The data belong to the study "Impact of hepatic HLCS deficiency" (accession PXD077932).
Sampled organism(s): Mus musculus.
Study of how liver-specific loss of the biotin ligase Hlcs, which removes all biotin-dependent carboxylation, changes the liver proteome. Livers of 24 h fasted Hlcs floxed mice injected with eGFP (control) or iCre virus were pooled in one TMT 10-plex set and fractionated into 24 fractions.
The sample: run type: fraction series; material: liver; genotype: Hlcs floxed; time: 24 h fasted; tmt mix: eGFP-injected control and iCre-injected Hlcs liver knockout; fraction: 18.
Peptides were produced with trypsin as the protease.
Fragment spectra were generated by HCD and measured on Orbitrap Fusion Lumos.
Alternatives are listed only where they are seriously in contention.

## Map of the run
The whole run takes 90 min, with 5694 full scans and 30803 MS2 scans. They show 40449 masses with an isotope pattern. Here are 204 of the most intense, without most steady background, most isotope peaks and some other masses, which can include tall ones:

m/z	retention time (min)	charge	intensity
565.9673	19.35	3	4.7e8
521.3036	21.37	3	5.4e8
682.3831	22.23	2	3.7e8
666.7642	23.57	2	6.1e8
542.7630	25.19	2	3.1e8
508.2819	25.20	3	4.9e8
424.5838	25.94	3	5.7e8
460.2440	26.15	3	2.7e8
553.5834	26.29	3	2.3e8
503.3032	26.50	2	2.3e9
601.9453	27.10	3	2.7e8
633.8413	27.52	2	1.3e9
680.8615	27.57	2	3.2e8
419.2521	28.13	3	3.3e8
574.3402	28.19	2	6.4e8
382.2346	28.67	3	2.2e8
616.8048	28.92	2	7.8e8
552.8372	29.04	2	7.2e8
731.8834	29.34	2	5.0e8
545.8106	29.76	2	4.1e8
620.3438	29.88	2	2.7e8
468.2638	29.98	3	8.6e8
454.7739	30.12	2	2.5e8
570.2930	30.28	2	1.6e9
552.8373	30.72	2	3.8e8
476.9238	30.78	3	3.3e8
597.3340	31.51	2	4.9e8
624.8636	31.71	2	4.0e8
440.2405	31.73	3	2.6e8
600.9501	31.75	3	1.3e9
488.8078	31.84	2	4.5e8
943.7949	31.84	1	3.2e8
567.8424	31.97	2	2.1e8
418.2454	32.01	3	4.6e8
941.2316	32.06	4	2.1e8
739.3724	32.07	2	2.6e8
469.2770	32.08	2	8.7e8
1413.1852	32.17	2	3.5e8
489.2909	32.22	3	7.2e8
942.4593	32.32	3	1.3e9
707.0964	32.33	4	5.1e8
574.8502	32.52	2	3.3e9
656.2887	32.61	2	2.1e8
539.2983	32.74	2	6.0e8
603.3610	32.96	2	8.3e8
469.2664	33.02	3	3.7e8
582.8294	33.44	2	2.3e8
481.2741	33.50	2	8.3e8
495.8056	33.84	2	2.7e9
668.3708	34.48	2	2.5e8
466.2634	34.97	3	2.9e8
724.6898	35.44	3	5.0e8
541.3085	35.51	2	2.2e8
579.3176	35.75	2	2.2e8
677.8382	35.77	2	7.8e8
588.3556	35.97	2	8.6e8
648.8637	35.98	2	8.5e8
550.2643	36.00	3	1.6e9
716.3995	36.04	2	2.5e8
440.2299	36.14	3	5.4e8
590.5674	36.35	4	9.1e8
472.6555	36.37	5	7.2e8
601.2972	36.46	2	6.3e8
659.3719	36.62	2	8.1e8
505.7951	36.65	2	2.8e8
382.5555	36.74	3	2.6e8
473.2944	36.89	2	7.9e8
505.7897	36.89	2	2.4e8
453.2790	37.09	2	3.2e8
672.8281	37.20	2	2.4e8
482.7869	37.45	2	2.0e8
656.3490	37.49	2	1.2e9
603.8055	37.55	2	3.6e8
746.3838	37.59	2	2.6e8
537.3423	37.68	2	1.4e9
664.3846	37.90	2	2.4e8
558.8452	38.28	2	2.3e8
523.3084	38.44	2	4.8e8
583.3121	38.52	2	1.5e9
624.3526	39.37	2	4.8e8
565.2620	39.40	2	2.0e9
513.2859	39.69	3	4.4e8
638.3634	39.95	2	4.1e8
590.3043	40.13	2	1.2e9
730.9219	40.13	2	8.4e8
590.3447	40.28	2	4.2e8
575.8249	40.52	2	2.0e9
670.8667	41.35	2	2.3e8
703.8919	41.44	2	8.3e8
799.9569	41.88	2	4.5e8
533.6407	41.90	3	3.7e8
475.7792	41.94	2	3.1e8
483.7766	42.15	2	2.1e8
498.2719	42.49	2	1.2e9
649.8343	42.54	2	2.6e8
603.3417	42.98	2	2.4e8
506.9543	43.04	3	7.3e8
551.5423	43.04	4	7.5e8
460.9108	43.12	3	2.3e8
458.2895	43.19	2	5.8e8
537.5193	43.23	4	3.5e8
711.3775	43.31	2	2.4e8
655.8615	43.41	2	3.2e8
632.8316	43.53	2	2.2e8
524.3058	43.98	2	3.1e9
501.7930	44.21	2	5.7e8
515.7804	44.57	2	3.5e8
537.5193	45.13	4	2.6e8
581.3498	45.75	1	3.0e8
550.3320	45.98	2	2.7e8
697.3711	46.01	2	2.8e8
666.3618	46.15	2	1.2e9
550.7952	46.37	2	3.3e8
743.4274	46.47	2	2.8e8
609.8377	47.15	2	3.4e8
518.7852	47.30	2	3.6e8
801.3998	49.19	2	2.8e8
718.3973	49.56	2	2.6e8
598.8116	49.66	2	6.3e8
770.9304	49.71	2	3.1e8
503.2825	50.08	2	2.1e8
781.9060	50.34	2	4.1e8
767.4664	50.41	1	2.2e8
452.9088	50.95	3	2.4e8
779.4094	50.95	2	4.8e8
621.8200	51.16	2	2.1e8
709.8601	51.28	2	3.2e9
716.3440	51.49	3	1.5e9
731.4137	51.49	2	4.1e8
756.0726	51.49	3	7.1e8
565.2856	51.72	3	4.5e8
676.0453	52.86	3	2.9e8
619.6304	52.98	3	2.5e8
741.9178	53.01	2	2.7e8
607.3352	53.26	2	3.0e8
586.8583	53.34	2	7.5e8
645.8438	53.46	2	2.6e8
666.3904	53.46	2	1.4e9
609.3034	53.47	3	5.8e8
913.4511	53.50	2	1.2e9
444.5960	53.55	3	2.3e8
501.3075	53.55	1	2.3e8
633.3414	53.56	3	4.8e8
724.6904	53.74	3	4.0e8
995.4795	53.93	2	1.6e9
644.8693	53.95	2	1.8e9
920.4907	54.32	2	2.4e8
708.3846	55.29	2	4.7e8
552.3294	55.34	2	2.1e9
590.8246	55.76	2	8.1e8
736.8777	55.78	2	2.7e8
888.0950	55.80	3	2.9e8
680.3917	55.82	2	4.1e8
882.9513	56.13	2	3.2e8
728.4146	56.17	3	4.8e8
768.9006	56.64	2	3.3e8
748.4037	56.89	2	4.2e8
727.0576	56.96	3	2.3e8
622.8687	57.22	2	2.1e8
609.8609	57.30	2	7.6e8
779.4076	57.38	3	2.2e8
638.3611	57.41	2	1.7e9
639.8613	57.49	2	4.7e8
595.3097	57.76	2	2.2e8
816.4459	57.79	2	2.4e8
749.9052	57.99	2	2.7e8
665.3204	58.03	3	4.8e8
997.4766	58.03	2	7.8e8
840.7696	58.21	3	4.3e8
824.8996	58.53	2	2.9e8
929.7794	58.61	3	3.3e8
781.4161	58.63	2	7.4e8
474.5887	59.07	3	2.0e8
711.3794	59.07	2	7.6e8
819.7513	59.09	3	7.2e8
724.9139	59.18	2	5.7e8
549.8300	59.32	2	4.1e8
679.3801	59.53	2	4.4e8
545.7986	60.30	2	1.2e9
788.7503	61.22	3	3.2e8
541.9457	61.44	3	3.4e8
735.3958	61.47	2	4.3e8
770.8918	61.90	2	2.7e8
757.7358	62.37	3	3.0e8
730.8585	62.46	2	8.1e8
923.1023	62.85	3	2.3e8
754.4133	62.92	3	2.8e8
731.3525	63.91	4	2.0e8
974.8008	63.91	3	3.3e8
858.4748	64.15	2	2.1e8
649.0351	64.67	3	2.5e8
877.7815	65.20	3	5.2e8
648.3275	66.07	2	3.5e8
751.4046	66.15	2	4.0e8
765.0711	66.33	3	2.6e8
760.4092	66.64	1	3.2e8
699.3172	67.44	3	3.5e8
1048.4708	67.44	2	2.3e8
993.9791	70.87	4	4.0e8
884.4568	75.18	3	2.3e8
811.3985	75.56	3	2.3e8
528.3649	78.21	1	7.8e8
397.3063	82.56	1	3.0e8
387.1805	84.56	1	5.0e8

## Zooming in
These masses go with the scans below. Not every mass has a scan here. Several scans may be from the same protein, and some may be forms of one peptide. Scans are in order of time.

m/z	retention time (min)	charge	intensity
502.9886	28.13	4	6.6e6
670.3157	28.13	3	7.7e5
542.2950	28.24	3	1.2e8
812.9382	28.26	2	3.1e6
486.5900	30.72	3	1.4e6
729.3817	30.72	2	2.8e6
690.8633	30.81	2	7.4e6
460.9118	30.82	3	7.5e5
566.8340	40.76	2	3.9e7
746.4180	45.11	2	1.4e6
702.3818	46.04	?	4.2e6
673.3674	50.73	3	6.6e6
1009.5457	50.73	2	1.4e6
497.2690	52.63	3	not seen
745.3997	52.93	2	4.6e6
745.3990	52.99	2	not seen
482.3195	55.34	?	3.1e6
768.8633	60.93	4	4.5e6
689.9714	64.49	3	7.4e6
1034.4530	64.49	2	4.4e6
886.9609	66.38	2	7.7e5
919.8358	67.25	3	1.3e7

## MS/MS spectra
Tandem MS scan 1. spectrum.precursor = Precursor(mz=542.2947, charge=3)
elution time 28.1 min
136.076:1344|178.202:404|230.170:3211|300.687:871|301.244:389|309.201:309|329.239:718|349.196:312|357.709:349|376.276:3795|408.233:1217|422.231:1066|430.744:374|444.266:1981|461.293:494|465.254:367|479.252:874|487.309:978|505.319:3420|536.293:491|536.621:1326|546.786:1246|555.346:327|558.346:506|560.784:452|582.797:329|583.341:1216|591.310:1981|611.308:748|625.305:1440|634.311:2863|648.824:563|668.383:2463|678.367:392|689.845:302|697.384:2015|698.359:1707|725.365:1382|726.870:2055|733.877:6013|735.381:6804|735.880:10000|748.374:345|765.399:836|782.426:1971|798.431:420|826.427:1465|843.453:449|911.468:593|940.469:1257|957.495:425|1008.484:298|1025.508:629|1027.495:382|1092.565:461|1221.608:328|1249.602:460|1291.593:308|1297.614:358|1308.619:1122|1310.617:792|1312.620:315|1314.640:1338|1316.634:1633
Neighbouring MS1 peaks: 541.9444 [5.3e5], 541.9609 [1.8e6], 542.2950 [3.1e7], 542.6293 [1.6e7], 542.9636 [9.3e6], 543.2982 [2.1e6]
Top hit: (tmt)-VDRNENYEK(tmt)
Confidence: 0.99
Other contenders: none close
Assigned peaks: 136.08 = immonium Y, 230.17 = intact tag, 300.69 = b3^2+, 301.24 = a1, 329.24 = b1, 349.20 = b4-NH3^2+, 357.71 = b4^2+, 376.28 = y1, 422.23 = b5^2+, 444.27 = b2, 479.25 = b6^2+, 487.31 = y2-H2O, 505.32 = y2, 536.29 = precursor-H2O^3+, 536.62 = precursor-NH3^3+, 560.78 = b7^2+, 582.80 = y7-NH3^2+, 583.34 = b3-NH3, 591.31 = y7^2+, 625.31 = b8^2+, 648.82 = y8^2+, 668.38 = y3, 697.38 = b4-NH3, 765.40 = y4-NH3, 782.43 = y4, 826.43 = b5-NH3, 843.45 = b5, 911.47 = y5, 940.47 = b6-NH3, 957.50 = b6, 1008.48 = y6-NH3, 1025.51 = y6, 1221.61 = a8, 1249.60 = b8

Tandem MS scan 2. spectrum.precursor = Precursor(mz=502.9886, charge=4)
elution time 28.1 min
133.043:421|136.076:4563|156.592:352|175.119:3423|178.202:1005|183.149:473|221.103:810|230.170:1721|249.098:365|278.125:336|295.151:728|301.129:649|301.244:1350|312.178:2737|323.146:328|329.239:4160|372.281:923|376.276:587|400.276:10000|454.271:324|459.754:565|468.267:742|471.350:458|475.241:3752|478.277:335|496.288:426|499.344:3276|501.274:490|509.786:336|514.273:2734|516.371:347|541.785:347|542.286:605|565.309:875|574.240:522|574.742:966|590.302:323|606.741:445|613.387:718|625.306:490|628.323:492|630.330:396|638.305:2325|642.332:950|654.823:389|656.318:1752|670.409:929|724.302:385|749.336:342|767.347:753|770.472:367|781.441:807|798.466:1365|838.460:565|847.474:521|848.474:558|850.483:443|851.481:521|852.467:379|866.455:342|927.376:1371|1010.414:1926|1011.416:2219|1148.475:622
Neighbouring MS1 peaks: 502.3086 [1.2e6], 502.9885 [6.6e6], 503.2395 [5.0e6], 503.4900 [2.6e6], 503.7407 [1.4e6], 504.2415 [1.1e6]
Top hit: (tmt)-VAVNGQHM(ox)C(cam)EYYHR
Confidence: 0.99
Other contenders: none close
Assigned peaks: 133.04 = immonium C(cam), 136.08 = immonium Y, 156.59 = y2^2+, 175.12 = y1, 230.17 = intact tag, 295.15 = y2-NH3, 301.13 = internal YH, 301.24 = a1, 312.18 = y2, 323.15 = internal GQH, 329.24 = b1, 372.28 = a2, 400.28 = b2, 459.75 = b7-NH3^2+, 468.27 = b7^2+, 471.35 = a3, 475.24 = y3, 499.34 = b3, 541.79 = b8^2+, 613.39 = b4, 638.31 = y4, 670.41 = b5, 749.34 = y5-H2O, 767.35 = y5, 770.47 = a6, 781.44 = b6-NH3, 798.47 = b6, 927.38 = y6, 1010.41 = y7-CH4SO, 1011.42 = y7-CH4SO iso1

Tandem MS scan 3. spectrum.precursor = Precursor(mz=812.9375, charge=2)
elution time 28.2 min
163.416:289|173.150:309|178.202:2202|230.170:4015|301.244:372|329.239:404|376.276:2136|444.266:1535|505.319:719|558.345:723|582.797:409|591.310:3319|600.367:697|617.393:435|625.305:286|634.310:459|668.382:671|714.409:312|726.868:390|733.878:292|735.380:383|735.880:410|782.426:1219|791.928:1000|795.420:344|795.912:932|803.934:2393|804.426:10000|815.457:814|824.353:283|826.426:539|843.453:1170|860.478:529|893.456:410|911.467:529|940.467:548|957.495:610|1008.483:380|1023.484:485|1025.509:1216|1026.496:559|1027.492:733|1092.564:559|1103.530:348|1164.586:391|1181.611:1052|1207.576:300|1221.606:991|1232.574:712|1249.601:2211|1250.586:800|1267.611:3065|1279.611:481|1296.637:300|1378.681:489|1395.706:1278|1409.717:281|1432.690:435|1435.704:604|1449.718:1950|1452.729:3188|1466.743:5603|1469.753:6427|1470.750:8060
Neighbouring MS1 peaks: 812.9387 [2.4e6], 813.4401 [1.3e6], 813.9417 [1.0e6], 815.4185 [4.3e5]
Same neutral mass as scan 1, at another charge and at about the same time. Recurring here: that scan's b8^2+, y1, y2, y3, y4, y5, y6 and y7^2+.
Top hit: (tmt)-VDRNENYEK(tmt)
Confidence: 0.99
Other contenders: none close
Assigned peaks: 230.17 = intact tag, 301.24 = a1, 329.24 = b1, 376.28 = y1, 444.27 = b2, 505.32 = y2, 582.80 = y7-NH3^2+, 591.31 = y7^2+, 600.37 = b3, 625.31 = b8^2+, 668.38 = y3, 714.41 = b4, 782.43 = y4, 803.93 = precursor-H2O^2+, 804.43 = precursor-NH3^2+, 815.46 = a5, 826.43 = b5-NH3, 843.45 = b5, 893.46 = y5-H2O, 911.47 = y5, 940.47 = b6-NH3, 957.50 = b6, 1008.48 = y6-NH3, 1025.51 = y6, 1103.53 = b7-NH3, 1164.59 = y7-NH3, 1181.61 = y7, 1221.61 = a8, 1232.57 = b8-NH3, 1249.60 = b8, 1279.61 = y8-NH3, 1296.64 = y8

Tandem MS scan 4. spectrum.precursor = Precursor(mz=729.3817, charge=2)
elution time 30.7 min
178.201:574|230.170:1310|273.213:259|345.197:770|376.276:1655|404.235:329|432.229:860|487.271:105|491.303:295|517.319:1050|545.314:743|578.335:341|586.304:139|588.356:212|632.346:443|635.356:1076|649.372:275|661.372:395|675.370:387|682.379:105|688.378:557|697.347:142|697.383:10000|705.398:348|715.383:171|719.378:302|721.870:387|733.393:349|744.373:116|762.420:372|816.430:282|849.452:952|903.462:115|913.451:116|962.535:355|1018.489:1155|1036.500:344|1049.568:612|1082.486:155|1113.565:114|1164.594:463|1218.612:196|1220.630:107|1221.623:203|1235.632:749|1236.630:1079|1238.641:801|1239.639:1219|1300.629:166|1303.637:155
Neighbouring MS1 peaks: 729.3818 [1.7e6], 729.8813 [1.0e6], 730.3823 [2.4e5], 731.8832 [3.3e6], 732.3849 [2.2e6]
Top hit: (tmt)-DSISTM(ox)SDK(tmt)
Confidence: 0.99
Other contenders: none close
Assigned peaks: 230.17 = intact tag, 345.20 = b1, 376.28 = y1, 404.24 = a2, 432.23 = b2, 491.30 = y2, 517.32 = a3, 545.31 = b3, 578.34 = y3, 632.35 = b4, 661.37 = y4-CH4SO, 697.38 = precursor-CH4SO^2+, 705.40 = a5, 715.38 = b5-H2O, 733.39 = b5, 762.42 = y5-CH4SO, 816.43 = b6-CH4SO, 849.45 = y6-CH4SO, 903.46 = b7-CH4SO, 913.45 = y6, 962.54 = y7-CH4SO, 1018.49 = b8-CH4SO, 1049.57 = y8-CH4SO, 1082.49 = b8, 1113.57 = y8

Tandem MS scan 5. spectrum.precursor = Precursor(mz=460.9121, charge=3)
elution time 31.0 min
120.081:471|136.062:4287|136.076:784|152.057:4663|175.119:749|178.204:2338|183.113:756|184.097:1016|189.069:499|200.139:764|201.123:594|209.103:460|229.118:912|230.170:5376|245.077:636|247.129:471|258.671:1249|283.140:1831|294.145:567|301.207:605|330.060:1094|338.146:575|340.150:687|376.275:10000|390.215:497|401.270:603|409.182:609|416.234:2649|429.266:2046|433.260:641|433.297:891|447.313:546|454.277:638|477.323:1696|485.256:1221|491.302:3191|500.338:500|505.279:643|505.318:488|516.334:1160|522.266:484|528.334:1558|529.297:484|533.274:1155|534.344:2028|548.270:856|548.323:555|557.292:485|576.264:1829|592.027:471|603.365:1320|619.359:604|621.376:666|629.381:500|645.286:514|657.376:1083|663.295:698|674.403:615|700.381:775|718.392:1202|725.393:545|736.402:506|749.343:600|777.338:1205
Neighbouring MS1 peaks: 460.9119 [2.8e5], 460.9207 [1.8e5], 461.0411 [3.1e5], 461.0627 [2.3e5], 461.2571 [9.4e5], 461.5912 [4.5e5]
Top hit: (tmt)-ADC(cam)SNIDK(tmt)
Confidence: 0.99
Other contenders: none close
Assigned peaks: 230.17 = intact tag, 301.21 = b1, 376.28 = y1, 416.23 = b2, 491.30 = y2, 548.27 = a3, 576.26 = b3, 645.29 = b4-H2O, 663.30 = b4, 749.34 = a5, 777.34 = b5

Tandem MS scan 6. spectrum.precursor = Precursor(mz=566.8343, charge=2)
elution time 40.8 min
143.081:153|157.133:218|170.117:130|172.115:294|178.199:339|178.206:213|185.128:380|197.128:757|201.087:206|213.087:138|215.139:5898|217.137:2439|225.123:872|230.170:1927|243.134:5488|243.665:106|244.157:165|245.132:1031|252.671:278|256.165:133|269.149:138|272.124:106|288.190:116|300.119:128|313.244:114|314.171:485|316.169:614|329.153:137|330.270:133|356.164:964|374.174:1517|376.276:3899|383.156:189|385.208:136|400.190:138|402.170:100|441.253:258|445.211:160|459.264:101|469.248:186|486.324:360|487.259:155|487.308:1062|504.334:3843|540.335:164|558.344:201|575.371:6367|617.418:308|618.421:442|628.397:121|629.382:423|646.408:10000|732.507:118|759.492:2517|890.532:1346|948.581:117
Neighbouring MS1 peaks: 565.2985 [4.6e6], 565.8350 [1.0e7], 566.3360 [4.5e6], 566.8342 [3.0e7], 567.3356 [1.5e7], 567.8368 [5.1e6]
Top hit: EIMIAAQK(tmt)
Confidence: 0.99
Other contenders: none close
Assigned peaks: 143.08 = internal AA, 157.13 = internal IA-CO, 185.13 = internal IA, 215.14 = a2, 217.14 = internal IM-CO, 225.12 = b2-H2O, 230.17 = intact tag, 243.13 = b2, 245.13 = internal IM, 256.17 = internal IAA, 316.17 = internal MIA, 356.16 = b3-H2O, 374.17 = b3, 376.28 = y1, 459.26 = a4, 469.25 = b4-H2O, 486.32 = y2-H2O, 487.26 = b4, 487.31 = y2-NH3, 504.33 = y2, 558.34 = y3-NH3, 575.37 = y3, 628.40 = y4-H2O, 629.38 = y4-NH3, 646.41 = y4, 759.49 = y5, 890.53 = y6

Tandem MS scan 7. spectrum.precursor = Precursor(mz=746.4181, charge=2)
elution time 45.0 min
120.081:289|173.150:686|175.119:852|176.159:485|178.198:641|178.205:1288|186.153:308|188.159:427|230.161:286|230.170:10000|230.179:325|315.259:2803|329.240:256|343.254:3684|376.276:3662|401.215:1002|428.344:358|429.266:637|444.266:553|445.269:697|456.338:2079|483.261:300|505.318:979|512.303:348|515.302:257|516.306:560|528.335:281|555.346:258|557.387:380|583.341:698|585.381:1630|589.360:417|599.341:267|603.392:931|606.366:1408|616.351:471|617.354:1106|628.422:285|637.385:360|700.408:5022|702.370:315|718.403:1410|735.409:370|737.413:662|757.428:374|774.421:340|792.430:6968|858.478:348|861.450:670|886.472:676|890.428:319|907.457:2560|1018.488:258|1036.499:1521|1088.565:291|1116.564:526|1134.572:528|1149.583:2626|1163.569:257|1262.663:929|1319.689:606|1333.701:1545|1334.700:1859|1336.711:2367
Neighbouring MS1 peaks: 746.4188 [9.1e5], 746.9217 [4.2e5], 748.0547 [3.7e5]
Top hit: (tmt)-LLEDEFIIDR
Confidence: 0.98
Other contenders: none close
Assigned peaks: 120.08 = immonium F, 175.12 = y1, 230.17 = intact tag, 315.26 = a1, 343.25 = b1, 428.34 = a2, 456.34 = b2, 516.31 = y4, 557.39 = a3, 585.38 = b3, 700.41 = b4, 737.41 = precursor-H2O^2+, 774.42 = y6-H2O, 792.43 = y6, 890.43 = y7-NH3, 907.46 = y7, 1018.49 = y8-H2O, 1036.50 = y8, 1149.58 = y9

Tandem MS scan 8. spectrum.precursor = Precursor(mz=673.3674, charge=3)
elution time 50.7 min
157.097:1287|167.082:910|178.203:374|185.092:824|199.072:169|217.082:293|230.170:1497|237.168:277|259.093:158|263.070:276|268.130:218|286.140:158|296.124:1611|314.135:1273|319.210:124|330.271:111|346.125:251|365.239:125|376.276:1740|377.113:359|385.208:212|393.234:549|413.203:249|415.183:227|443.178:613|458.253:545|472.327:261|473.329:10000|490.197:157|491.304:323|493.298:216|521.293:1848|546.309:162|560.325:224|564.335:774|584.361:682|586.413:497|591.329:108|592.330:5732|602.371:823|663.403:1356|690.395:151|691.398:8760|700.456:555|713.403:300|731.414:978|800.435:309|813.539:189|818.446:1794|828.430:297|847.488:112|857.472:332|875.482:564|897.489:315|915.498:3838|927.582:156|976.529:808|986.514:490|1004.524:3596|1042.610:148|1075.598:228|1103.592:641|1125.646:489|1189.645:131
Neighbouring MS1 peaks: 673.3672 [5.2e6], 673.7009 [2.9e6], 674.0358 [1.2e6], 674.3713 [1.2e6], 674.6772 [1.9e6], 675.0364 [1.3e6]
Top hit: (tmt)-YQAVPSEVPSEEPK(tmt)
Confidence: 0.99
Other contenders: none close
Assigned peaks: 157.10 = internal PS-CO, 167.08 = internal PS-H2O, 185.09 = internal PS, 199.07 = internal SE-H2O, 217.08 = internal SE, 230.17 = intact tag, 237.17 = y2^2+, 259.09 = internal EE, 296.12 = internal PSE-H2O, 314.14 = internal PSE, 346.13 = internal SEE, 365.24 = a1, 376.28 = y1, 393.23 = b1, 413.20 = internal VPSE, 443.18 = internal PSEE, 458.25 = y6^2+, 473.33 = y2, 493.30 = a2, 521.29 = b2, 564.34 = a3, 584.36 = y3-H2O, 592.33 = b3, 602.37 = y3, 663.40 = a4, 691.40 = b4, 713.40 = y4-H2O, 731.41 = y4, 800.44 = y5-H2O, 818.45 = y5, 847.49 = a6, 857.47 = b6-H2O, 875.48 = b6, 897.49 = y6-H2O, 915.50 = y6, 976.53 = a7, 986.51 = b7-H2O, 1004.52 = b7, 1075.60 = a8, 1103.59 = b8

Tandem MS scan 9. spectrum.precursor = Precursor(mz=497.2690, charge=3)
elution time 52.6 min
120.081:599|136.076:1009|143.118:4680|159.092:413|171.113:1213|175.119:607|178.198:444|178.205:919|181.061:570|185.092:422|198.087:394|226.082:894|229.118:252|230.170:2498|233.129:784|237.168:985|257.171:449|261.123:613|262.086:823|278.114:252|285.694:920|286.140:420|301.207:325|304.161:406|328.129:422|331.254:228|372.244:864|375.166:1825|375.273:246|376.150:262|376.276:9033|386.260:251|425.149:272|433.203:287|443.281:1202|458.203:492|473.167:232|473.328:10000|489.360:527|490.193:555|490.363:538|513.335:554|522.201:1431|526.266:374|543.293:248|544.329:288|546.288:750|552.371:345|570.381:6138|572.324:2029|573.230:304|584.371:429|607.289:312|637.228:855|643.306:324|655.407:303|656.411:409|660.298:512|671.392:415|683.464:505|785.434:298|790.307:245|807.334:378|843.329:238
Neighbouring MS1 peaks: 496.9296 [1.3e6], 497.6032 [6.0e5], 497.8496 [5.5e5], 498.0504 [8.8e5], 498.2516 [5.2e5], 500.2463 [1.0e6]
Top hit: GLDPYNM(ox)LPPK(tmt)
Confidence: 0.99
Other contenders: none close
Assigned peaks: 136.08 = immonium Y, 143.12 = a2, 171.11 = b2, 229.12 = internal LD, 230.17 = intact tag, 233.13 = internal PY-CO, 237.17 = y2^2+, 261.12 = internal PY, 262.09 = internal NM(ox), 278.11 = internal YN, 285.69 = y3^2+, 286.14 = b3, 375.17 = internal PYN, 376.15 = internal DPY, 376.28 = y1, 425.15 = internal YNM(ox), 473.33 = y2, 490.19 = internal DPYN, 522.20 = internal PYNM(ox), 552.37 = y3-H2O, 570.38 = y3, 660.30 = b6, 683.46 = y4, 790.31 = b7-NH3, 807.33 = b7

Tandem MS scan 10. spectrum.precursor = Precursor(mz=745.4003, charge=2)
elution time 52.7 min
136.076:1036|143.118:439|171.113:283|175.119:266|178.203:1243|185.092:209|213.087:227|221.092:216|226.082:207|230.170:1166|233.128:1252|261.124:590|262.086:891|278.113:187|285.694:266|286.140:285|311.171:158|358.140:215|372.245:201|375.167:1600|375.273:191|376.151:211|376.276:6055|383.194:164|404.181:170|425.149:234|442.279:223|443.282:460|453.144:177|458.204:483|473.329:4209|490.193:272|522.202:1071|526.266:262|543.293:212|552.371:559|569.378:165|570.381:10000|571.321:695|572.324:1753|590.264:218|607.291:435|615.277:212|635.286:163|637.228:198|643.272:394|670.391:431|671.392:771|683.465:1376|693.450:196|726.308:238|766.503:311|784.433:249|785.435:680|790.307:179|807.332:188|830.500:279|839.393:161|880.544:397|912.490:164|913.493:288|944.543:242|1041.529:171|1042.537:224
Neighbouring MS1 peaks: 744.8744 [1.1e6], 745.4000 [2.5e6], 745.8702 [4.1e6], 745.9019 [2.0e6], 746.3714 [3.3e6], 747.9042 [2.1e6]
Same neutral mass as scan 9, in a different charge state and at about the same time. Shared peaks include that scan's b2, b3, b7, y1, y2, y3 and y4.
Top hit: GLDPYNM(ox)LPPK(tmt)
Confidence: 0.99
Other contenders: none close
Assigned peaks: 136.08 = immonium Y, 143.12 = a2, 171.11 = b2, 185.09 = internal DP-CO, 213.09 = internal DP, 230.17 = intact tag, 233.13 = internal PY-CO, 261.12 = internal PY, 262.09 = internal NM(ox), 278.11 = internal YN, 286.14 = b3, 375.17 = internal PYN, 376.15 = internal DPY, 376.28 = y1, 383.19 = b4, 425.15 = internal YNM(ox), 473.33 = y2, 490.19 = internal DPYN, 522.20 = internal PYNM(ox), 552.37 = y3-H2O, 570.38 = y3, 635.29 = internal PYNM(ox)L, 643.27 = b6-NH3, 683.47 = y4, 766.50 = y5-CH4SO, 790.31 = b7-NH3, 807.33 = b7, 830.50 = y5, 880.54 = y6-CH4SO, 944.54 = y6

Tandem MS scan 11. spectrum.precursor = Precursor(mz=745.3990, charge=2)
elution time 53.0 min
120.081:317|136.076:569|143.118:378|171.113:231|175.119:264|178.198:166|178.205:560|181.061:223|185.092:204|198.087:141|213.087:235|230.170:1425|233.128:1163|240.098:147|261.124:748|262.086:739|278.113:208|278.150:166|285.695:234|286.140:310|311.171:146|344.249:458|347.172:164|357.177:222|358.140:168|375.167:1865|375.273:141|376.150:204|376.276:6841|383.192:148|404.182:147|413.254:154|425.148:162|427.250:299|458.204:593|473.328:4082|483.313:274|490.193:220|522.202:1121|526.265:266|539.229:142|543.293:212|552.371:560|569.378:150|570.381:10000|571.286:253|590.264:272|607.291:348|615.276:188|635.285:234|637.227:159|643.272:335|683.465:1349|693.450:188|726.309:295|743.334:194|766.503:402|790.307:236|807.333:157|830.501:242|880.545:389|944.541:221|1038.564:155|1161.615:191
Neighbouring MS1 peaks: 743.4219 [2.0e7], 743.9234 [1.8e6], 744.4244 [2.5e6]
Same neutral mass as scan 9, at another charge and at about the same time. The peaks in common include scan 9's b2, b3, b7, y1, y2, y3 and y4.
Top hit: GLDPYNM(ox)LPPK(tmt)
Confidence: 0.99
Other contenders: none close
Assigned peaks: 136.08 = immonium Y, 143.12 = a2, 171.11 = b2, 185.09 = internal DP-CO, 213.09 = internal DP, 230.17 = intact tag, 233.13 = internal PY-CO, 261.12 = internal PY, 262.09 = internal NM(ox), 278.11 = internal YN, 286.14 = b3, 375.17 = internal PYN, 376.15 = internal DPY, 376.28 = y1, 383.19 = b4, 425.15 = internal YNM(ox), 473.33 = y2, 490.19 = internal DPYN, 522.20 = internal PYNM(ox), 552.37 = y3-H2O, 570.38 = y3, 635.29 = internal PYNM(ox)L, 643.27 = b6-NH3, 683.47 = y4, 743.33 = b7-CH4SO, 766.50 = y5-CH4SO, 790.31 = b7-NH3, 807.33 = b7, 830.50 = y5, 880.55 = y6-CH4SO, 944.54 = y6

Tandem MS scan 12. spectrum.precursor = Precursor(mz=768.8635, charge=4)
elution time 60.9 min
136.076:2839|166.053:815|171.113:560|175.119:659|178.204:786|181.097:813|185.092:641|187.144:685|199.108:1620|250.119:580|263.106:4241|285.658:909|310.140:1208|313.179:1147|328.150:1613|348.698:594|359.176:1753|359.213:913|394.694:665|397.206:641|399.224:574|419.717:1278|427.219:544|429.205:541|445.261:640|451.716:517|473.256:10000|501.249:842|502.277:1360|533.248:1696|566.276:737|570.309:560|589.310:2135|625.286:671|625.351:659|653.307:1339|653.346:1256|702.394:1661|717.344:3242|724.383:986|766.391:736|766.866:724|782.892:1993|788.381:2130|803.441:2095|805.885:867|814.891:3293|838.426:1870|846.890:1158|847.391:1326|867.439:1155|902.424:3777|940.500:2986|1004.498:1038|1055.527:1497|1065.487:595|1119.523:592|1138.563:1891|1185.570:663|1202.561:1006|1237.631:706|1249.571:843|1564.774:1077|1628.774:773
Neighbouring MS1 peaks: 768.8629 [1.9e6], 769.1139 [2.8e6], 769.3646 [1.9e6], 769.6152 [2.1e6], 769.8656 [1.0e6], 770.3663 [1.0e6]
Top hit: (tmt)-ENPM(ox)ANYTTIPTEVM(diox)DHTISPFMR
Confidence: 0.20
Other contenders: (tmt)-ENPM(ox)ANYTTIPTEVMDHTISPFM(diox)R (confidence 0.15); another sequence or form (confidence 0.65)
Same sequence; the site is what is uncertain.
Assigned peaks (first sequence): 136.08 = immonium Y, 175.12 = y1, 310.14 = internal PTE-H2O, 328.15 = internal PTE, 359.21 = b1, 399.22 = internal TISP, 427.22 = internal PTEV, 445.26 = a2, 473.26 = b2, 570.31 = b3, 653.35 = b4-CH4SO, 717.34 = b4, 724.38 = b5-CH4SO, 788.38 = b5, 838.43 = b6-CH4SO, 846.89 = y14^2+, 847.39 = y14^2+ iso1, 902.42 = b6, 1065.49 = b7, 1249.57 = b9-H2O

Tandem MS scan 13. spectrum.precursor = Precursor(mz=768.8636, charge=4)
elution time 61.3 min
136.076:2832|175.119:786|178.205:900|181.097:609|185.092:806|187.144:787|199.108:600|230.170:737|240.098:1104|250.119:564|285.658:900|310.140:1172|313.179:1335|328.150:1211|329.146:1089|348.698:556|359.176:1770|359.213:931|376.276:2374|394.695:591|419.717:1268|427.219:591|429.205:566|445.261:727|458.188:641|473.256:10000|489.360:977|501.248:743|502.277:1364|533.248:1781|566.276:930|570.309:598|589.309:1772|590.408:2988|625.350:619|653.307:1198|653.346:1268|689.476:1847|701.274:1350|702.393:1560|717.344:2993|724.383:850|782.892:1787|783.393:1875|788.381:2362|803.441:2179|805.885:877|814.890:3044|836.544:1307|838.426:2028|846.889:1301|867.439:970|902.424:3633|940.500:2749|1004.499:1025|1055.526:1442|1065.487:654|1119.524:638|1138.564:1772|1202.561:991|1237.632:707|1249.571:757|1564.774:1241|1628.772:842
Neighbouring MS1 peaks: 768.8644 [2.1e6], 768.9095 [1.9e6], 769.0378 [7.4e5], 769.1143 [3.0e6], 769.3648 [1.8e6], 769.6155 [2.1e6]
Top hit: (tmt)-ENPM(ox)ANYTTIPTEVM(diox)DHTISPFMR
Confidence: 0.20
Other contenders: (tmt)-ENPM(ox)ANYTTIPTEVMDHTISPFM(diox)R (confidence 0.15); another sequence or form (confidence 0.65)
Same sequence; the site is what is uncertain.
Assigned peaks (first sequence): 136.08 = immonium Y, 175.12 = y1, 230.17 = intact tag, 310.14 = internal PTE-H2O, 328.15 = internal PTE, 359.21 = b1, 427.22 = internal PTEV, 445.26 = a2, 473.26 = b2, 570.31 = b3, 653.35 = b4-CH4SO, 717.34 = b4, 724.38 = b5-CH4SO, 788.38 = b5, 838.43 = b6-CH4SO, 846.89 = y14^2+, 902.42 = b6, 1065.49 = b7, 1249.57 = b9-H2O

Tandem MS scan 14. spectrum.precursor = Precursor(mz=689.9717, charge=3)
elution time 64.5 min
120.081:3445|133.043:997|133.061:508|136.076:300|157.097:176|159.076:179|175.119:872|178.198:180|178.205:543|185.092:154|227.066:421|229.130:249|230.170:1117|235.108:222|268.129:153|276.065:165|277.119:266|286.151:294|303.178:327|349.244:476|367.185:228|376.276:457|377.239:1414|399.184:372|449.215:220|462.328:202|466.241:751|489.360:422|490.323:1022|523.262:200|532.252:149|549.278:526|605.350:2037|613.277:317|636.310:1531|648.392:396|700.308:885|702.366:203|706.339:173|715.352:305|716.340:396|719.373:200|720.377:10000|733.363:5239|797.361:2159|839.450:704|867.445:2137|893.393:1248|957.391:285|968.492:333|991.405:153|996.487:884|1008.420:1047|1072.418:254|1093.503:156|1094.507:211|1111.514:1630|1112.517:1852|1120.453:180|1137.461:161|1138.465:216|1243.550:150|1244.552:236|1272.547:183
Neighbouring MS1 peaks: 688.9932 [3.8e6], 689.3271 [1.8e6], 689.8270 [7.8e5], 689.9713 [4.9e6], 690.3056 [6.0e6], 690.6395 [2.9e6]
Top hit: (tmt)-FLDDFEDC(cam)PSM(ox)YQR
Confidence: 0.99
Other contenders: none close
Assigned peaks: 120.08 = immonium F, 133.04 = immonium C(cam), 136.08 = immonium Y, 157.10 = internal PS-CO, 175.12 = y1, 185.09 = internal PS, 230.17 = intact tag, 276.07 = internal DC(cam), 277.12 = internal FE, 286.15 = y2-NH3, 303.18 = y2, 349.24 = a1, 367.19 = y6-CH4SO^2+, 377.24 = b1, 399.18 = y6^2+, 449.22 = y3-NH3, 462.33 = a2, 466.24 = y3, 490.32 = b2, 549.28 = y4-CH4SO, 605.35 = b3, 613.28 = y4, 636.31 = y5-CH4SO, 700.31 = y5, 702.37 = b4-H2O, 720.38 = b4, 733.36 = y6-CH4SO, 797.36 = y6, 839.45 = a5, 867.45 = b5, 893.39 = y7-CH4SO, 957.39 = y7, 968.49 = a6, 996.49 = b6, 1008.42 = y8-CH4SO, 1072.42 = y8, 1093.50 = b7-H2O, 1094.51 = b7-H2O iso1, 1111.51 = b7, 1112.52 = b7 iso1, 1137.46 = y9-CH4SO, 1138.47 = y9-CH4SO iso1

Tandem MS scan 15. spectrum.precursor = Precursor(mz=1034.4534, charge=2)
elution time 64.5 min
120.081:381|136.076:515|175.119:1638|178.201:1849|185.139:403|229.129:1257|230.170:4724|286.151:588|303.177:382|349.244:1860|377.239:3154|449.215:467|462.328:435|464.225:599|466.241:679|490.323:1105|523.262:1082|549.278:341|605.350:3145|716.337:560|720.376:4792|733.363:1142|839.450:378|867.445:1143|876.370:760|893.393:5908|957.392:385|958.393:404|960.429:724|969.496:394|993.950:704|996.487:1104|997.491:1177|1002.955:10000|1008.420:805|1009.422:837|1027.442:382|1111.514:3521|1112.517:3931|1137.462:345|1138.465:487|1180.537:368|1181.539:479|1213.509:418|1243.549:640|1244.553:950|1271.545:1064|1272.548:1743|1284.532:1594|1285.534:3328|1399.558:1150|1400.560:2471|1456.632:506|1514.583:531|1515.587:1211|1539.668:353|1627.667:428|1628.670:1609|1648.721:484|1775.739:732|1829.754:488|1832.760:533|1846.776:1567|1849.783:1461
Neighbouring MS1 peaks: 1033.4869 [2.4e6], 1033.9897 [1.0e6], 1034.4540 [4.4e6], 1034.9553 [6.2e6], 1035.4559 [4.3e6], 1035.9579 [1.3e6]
Same neutral mass as scan 14, in a different charge state and at about the same time. Recurring here: scan 14's b4, b5, b6, b7, y1, y2, y3 and y7.
Top hit: (tmt)-FLDDFEDC(cam)PSM(ox)YQR
Confidence: 0.99
Other contenders: none close
Assigned peaks: 120.08 = immonium F, 136.08 = immonium Y, 175.12 = y1, 230.17 = intact tag, 286.15 = y2-NH3, 303.18 = y2, 349.24 = a1, 377.24 = b1, 449.22 = y3-NH3, 462.33 = a2, 466.24 = y3, 490.32 = b2, 549.28 = y4-CH4SO, 605.35 = b3, 720.38 = b4, 733.36 = y6-CH4SO, 839.45 = a5, 867.45 = b5, 893.39 = y7-CH4SO, 957.39 = y7, 958.39 = y7 iso1, 996.49 = b6, 997.49 = b6 iso1, 1008.42 = y8-CH4SO, 1009.42 = y8-CH4SO iso1, 1111.51 = b7, 1112.52 = b7 iso1, 1137.46 = y9-CH4SO, 1138.47 = y9-CH4SO iso1, 1243.55 = a8, 1244.55 = a8 iso1, 1271.55 = b8, 1284.53 = y10-CH4SO, 1399.56 = y11-CH4SO, 1514.58 = y12-CH4SO, 1627.67 = y13-CH4SO

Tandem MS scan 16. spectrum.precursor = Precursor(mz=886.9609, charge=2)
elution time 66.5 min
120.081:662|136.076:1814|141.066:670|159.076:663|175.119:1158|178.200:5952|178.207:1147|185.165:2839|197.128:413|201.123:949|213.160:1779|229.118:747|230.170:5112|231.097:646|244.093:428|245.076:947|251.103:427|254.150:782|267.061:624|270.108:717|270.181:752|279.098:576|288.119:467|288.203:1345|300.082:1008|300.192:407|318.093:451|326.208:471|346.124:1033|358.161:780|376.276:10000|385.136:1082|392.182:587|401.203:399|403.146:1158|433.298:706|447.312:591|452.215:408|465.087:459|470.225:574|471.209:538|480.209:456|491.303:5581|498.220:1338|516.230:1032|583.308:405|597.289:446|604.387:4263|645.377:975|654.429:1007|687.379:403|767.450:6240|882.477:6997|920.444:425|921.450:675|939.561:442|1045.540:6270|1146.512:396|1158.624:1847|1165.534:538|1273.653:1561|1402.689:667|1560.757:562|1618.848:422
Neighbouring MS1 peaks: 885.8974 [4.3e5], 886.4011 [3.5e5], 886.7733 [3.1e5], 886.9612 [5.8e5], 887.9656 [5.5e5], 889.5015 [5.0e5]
Top hit: VLGTEDLYDYIDK(tmt)
Confidence: 0.99
Other contenders: none close
Assigned peaks: 136.08 = immonium Y, 141.07 = internal GT-H2O, 159.08 = internal GT, 185.17 = a2, 201.12 = internal DL-CO, 213.16 = b2, 229.12 = internal DL, 230.17 = intact tag, 231.10 = internal TE, 245.08 = internal ED, 251.10 = internal YD-CO, 270.11 = internal GTE-H2O, 270.18 = b3, 279.10 = internal YD, 288.12 = internal GTE, 346.12 = internal TED, 358.16 = internal EDL, 376.28 = y1, 392.18 = internal DLY, 401.20 = internal LGTE, 403.15 = internal GTED, 491.30 = y2, 597.29 = b6-H2O, 604.39 = y3, 767.45 = y4, 882.48 = y5, 1045.54 = y6, 1158.62 = y7, 1273.65 = y8, 1402.69 = y9, 1560.76 = y11

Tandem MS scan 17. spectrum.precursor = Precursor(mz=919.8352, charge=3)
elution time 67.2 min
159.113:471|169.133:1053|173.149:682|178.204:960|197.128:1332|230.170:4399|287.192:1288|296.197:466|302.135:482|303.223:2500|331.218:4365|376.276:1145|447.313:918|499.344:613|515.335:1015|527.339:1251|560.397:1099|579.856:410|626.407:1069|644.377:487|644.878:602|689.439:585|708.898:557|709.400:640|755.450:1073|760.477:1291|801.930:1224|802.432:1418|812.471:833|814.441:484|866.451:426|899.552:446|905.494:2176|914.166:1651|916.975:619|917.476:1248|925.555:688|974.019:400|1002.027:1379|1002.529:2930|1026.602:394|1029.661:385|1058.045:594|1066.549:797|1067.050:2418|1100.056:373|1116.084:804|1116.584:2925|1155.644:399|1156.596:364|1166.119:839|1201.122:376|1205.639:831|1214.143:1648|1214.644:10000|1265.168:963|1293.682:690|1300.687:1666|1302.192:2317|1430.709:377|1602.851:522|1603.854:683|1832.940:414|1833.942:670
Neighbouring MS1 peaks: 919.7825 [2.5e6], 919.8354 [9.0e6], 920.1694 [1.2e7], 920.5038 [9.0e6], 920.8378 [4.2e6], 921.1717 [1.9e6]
Top hit: (tmt)-TPVVEGLTEGEEEELRAELAK(tmt)
Confidence: 0.99
Other contenders: none close
Assigned peaks: 169.13 = internal PV-CO, 197.13 = internal PV, 230.17 = intact tag, 296.20 = internal PVV, 303.22 = a1, 331.22 = b1, 376.28 = y1, 447.31 = y2, 499.34 = a3, 515.34 = y7^2+, 527.34 = b3, 560.40 = y3, 579.86 = y8^2+, 626.41 = b4, 644.38 = y9^2+, 644.88 = y9^2+ iso1, 689.44 = y4, 708.90 = y10^2+, 709.40 = y10^2+ iso1, 755.45 = b5, 760.48 = y5, 801.93 = y12^2+, 802.43 = y12^2+ iso1, 812.47 = b6, 866.45 = y13^2+, 899.55 = y6-NH3, 914.17 = precursor-NH3^3+, 916.98 = y14^2+, 917.48 = y14^2+ iso1, 925.56 = b7, 1002.03 = y16^2+, 1002.53 = y16^2+ iso1, 1026.60 = b8, 1029.66 = y7, 1058.05 = y17-NH3^2+, 1066.55 = y17^2+, 1116.08 = y18^2+, 1155.64 = b9, 1205.64 = y20-NH3^2+, 1214.14 = y20^2+, 1602.85 = y12, 1603.85 = y12 iso1, 1832.94 = y14, 1833.94 = y14 iso1

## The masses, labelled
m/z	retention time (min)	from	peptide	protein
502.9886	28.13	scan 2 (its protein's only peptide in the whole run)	(tmt)-VAVNGQHM(ox)C(cam)EYYHR	Lgals9 (rests on one peptide)
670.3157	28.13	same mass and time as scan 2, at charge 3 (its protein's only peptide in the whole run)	(tmt)-VAVNGQHM(ox)C(cam)EYYHR	Lgals9 (rests on one peptide)
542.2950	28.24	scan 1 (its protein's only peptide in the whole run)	(tmt)-VDRNENYEK(tmt)	Fabp2 (rests on one peptide)
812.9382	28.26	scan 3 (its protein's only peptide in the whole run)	(tmt)-VDRNENYEK(tmt)	Fabp2 (rests on one peptide)
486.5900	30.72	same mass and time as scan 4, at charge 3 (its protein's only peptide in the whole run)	(tmt)-DSISTM(ox)SDK(tmt)	Mospd2 (rests on one peptide)
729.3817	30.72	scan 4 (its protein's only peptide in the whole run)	(tmt)-DSISTM(ox)SDK(tmt)	Mospd2 (rests on one peptide)
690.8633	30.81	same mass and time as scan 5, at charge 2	(tmt)-ADC(cam)SNIDK(tmt)	Mob4
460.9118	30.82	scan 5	(tmt)-ADC(cam)SNIDK(tmt)	Mob4
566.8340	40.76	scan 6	EIMIAAQK(tmt)	Cox5b
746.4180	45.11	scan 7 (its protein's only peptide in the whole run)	(tmt)-LLEDEFIIDR	Cenpc (rests on one peptide)
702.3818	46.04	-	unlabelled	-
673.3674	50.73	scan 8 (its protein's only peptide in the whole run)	(tmt)-YQAVPSEVPSEEPK(tmt)	Eif2a (rests on one peptide)
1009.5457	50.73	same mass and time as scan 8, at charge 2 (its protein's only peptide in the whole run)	(tmt)-YQAVPSEVPSEEPK(tmt)	Eif2a (rests on one peptide)
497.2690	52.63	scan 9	GLDPYNM(ox)LPPK(tmt)	Cox5b
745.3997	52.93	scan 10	GLDPYNM(ox)LPPK(tmt)	Cox5b
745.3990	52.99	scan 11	GLDPYNM(ox)LPPK(tmt)	Cox5b
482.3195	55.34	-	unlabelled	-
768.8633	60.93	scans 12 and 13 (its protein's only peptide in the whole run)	(tmt)-ENPM(ox)ANYTTIPTEVM(diox)DHTISPFMR (only a guess)	a variant or close relative of Sult1a1, if the peptide is right (rests on one peptide)
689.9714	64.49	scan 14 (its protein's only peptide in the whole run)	(tmt)-FLDDFEDC(cam)PSM(ox)YQR	Ggact (rests on one peptide)
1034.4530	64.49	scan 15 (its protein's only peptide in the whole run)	(tmt)-FLDDFEDC(cam)PSM(ox)YQR	Ggact (rests on one peptide)
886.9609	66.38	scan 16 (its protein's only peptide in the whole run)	VLGTEDLYDYIDK(tmt)	Csnk2a1 (rests on one peptide)
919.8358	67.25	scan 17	(tmt)-TPVVEGLTEGEEEELRAELAK(tmt)	Tpd52l2

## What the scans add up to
- Scans 6, 9, 10 and 11: 2 peptides of Cytochrome c oxidase subunit 5B, mitochondrial (Cox5b, P19536). These scans cover residues 49-67 of its 128 residues.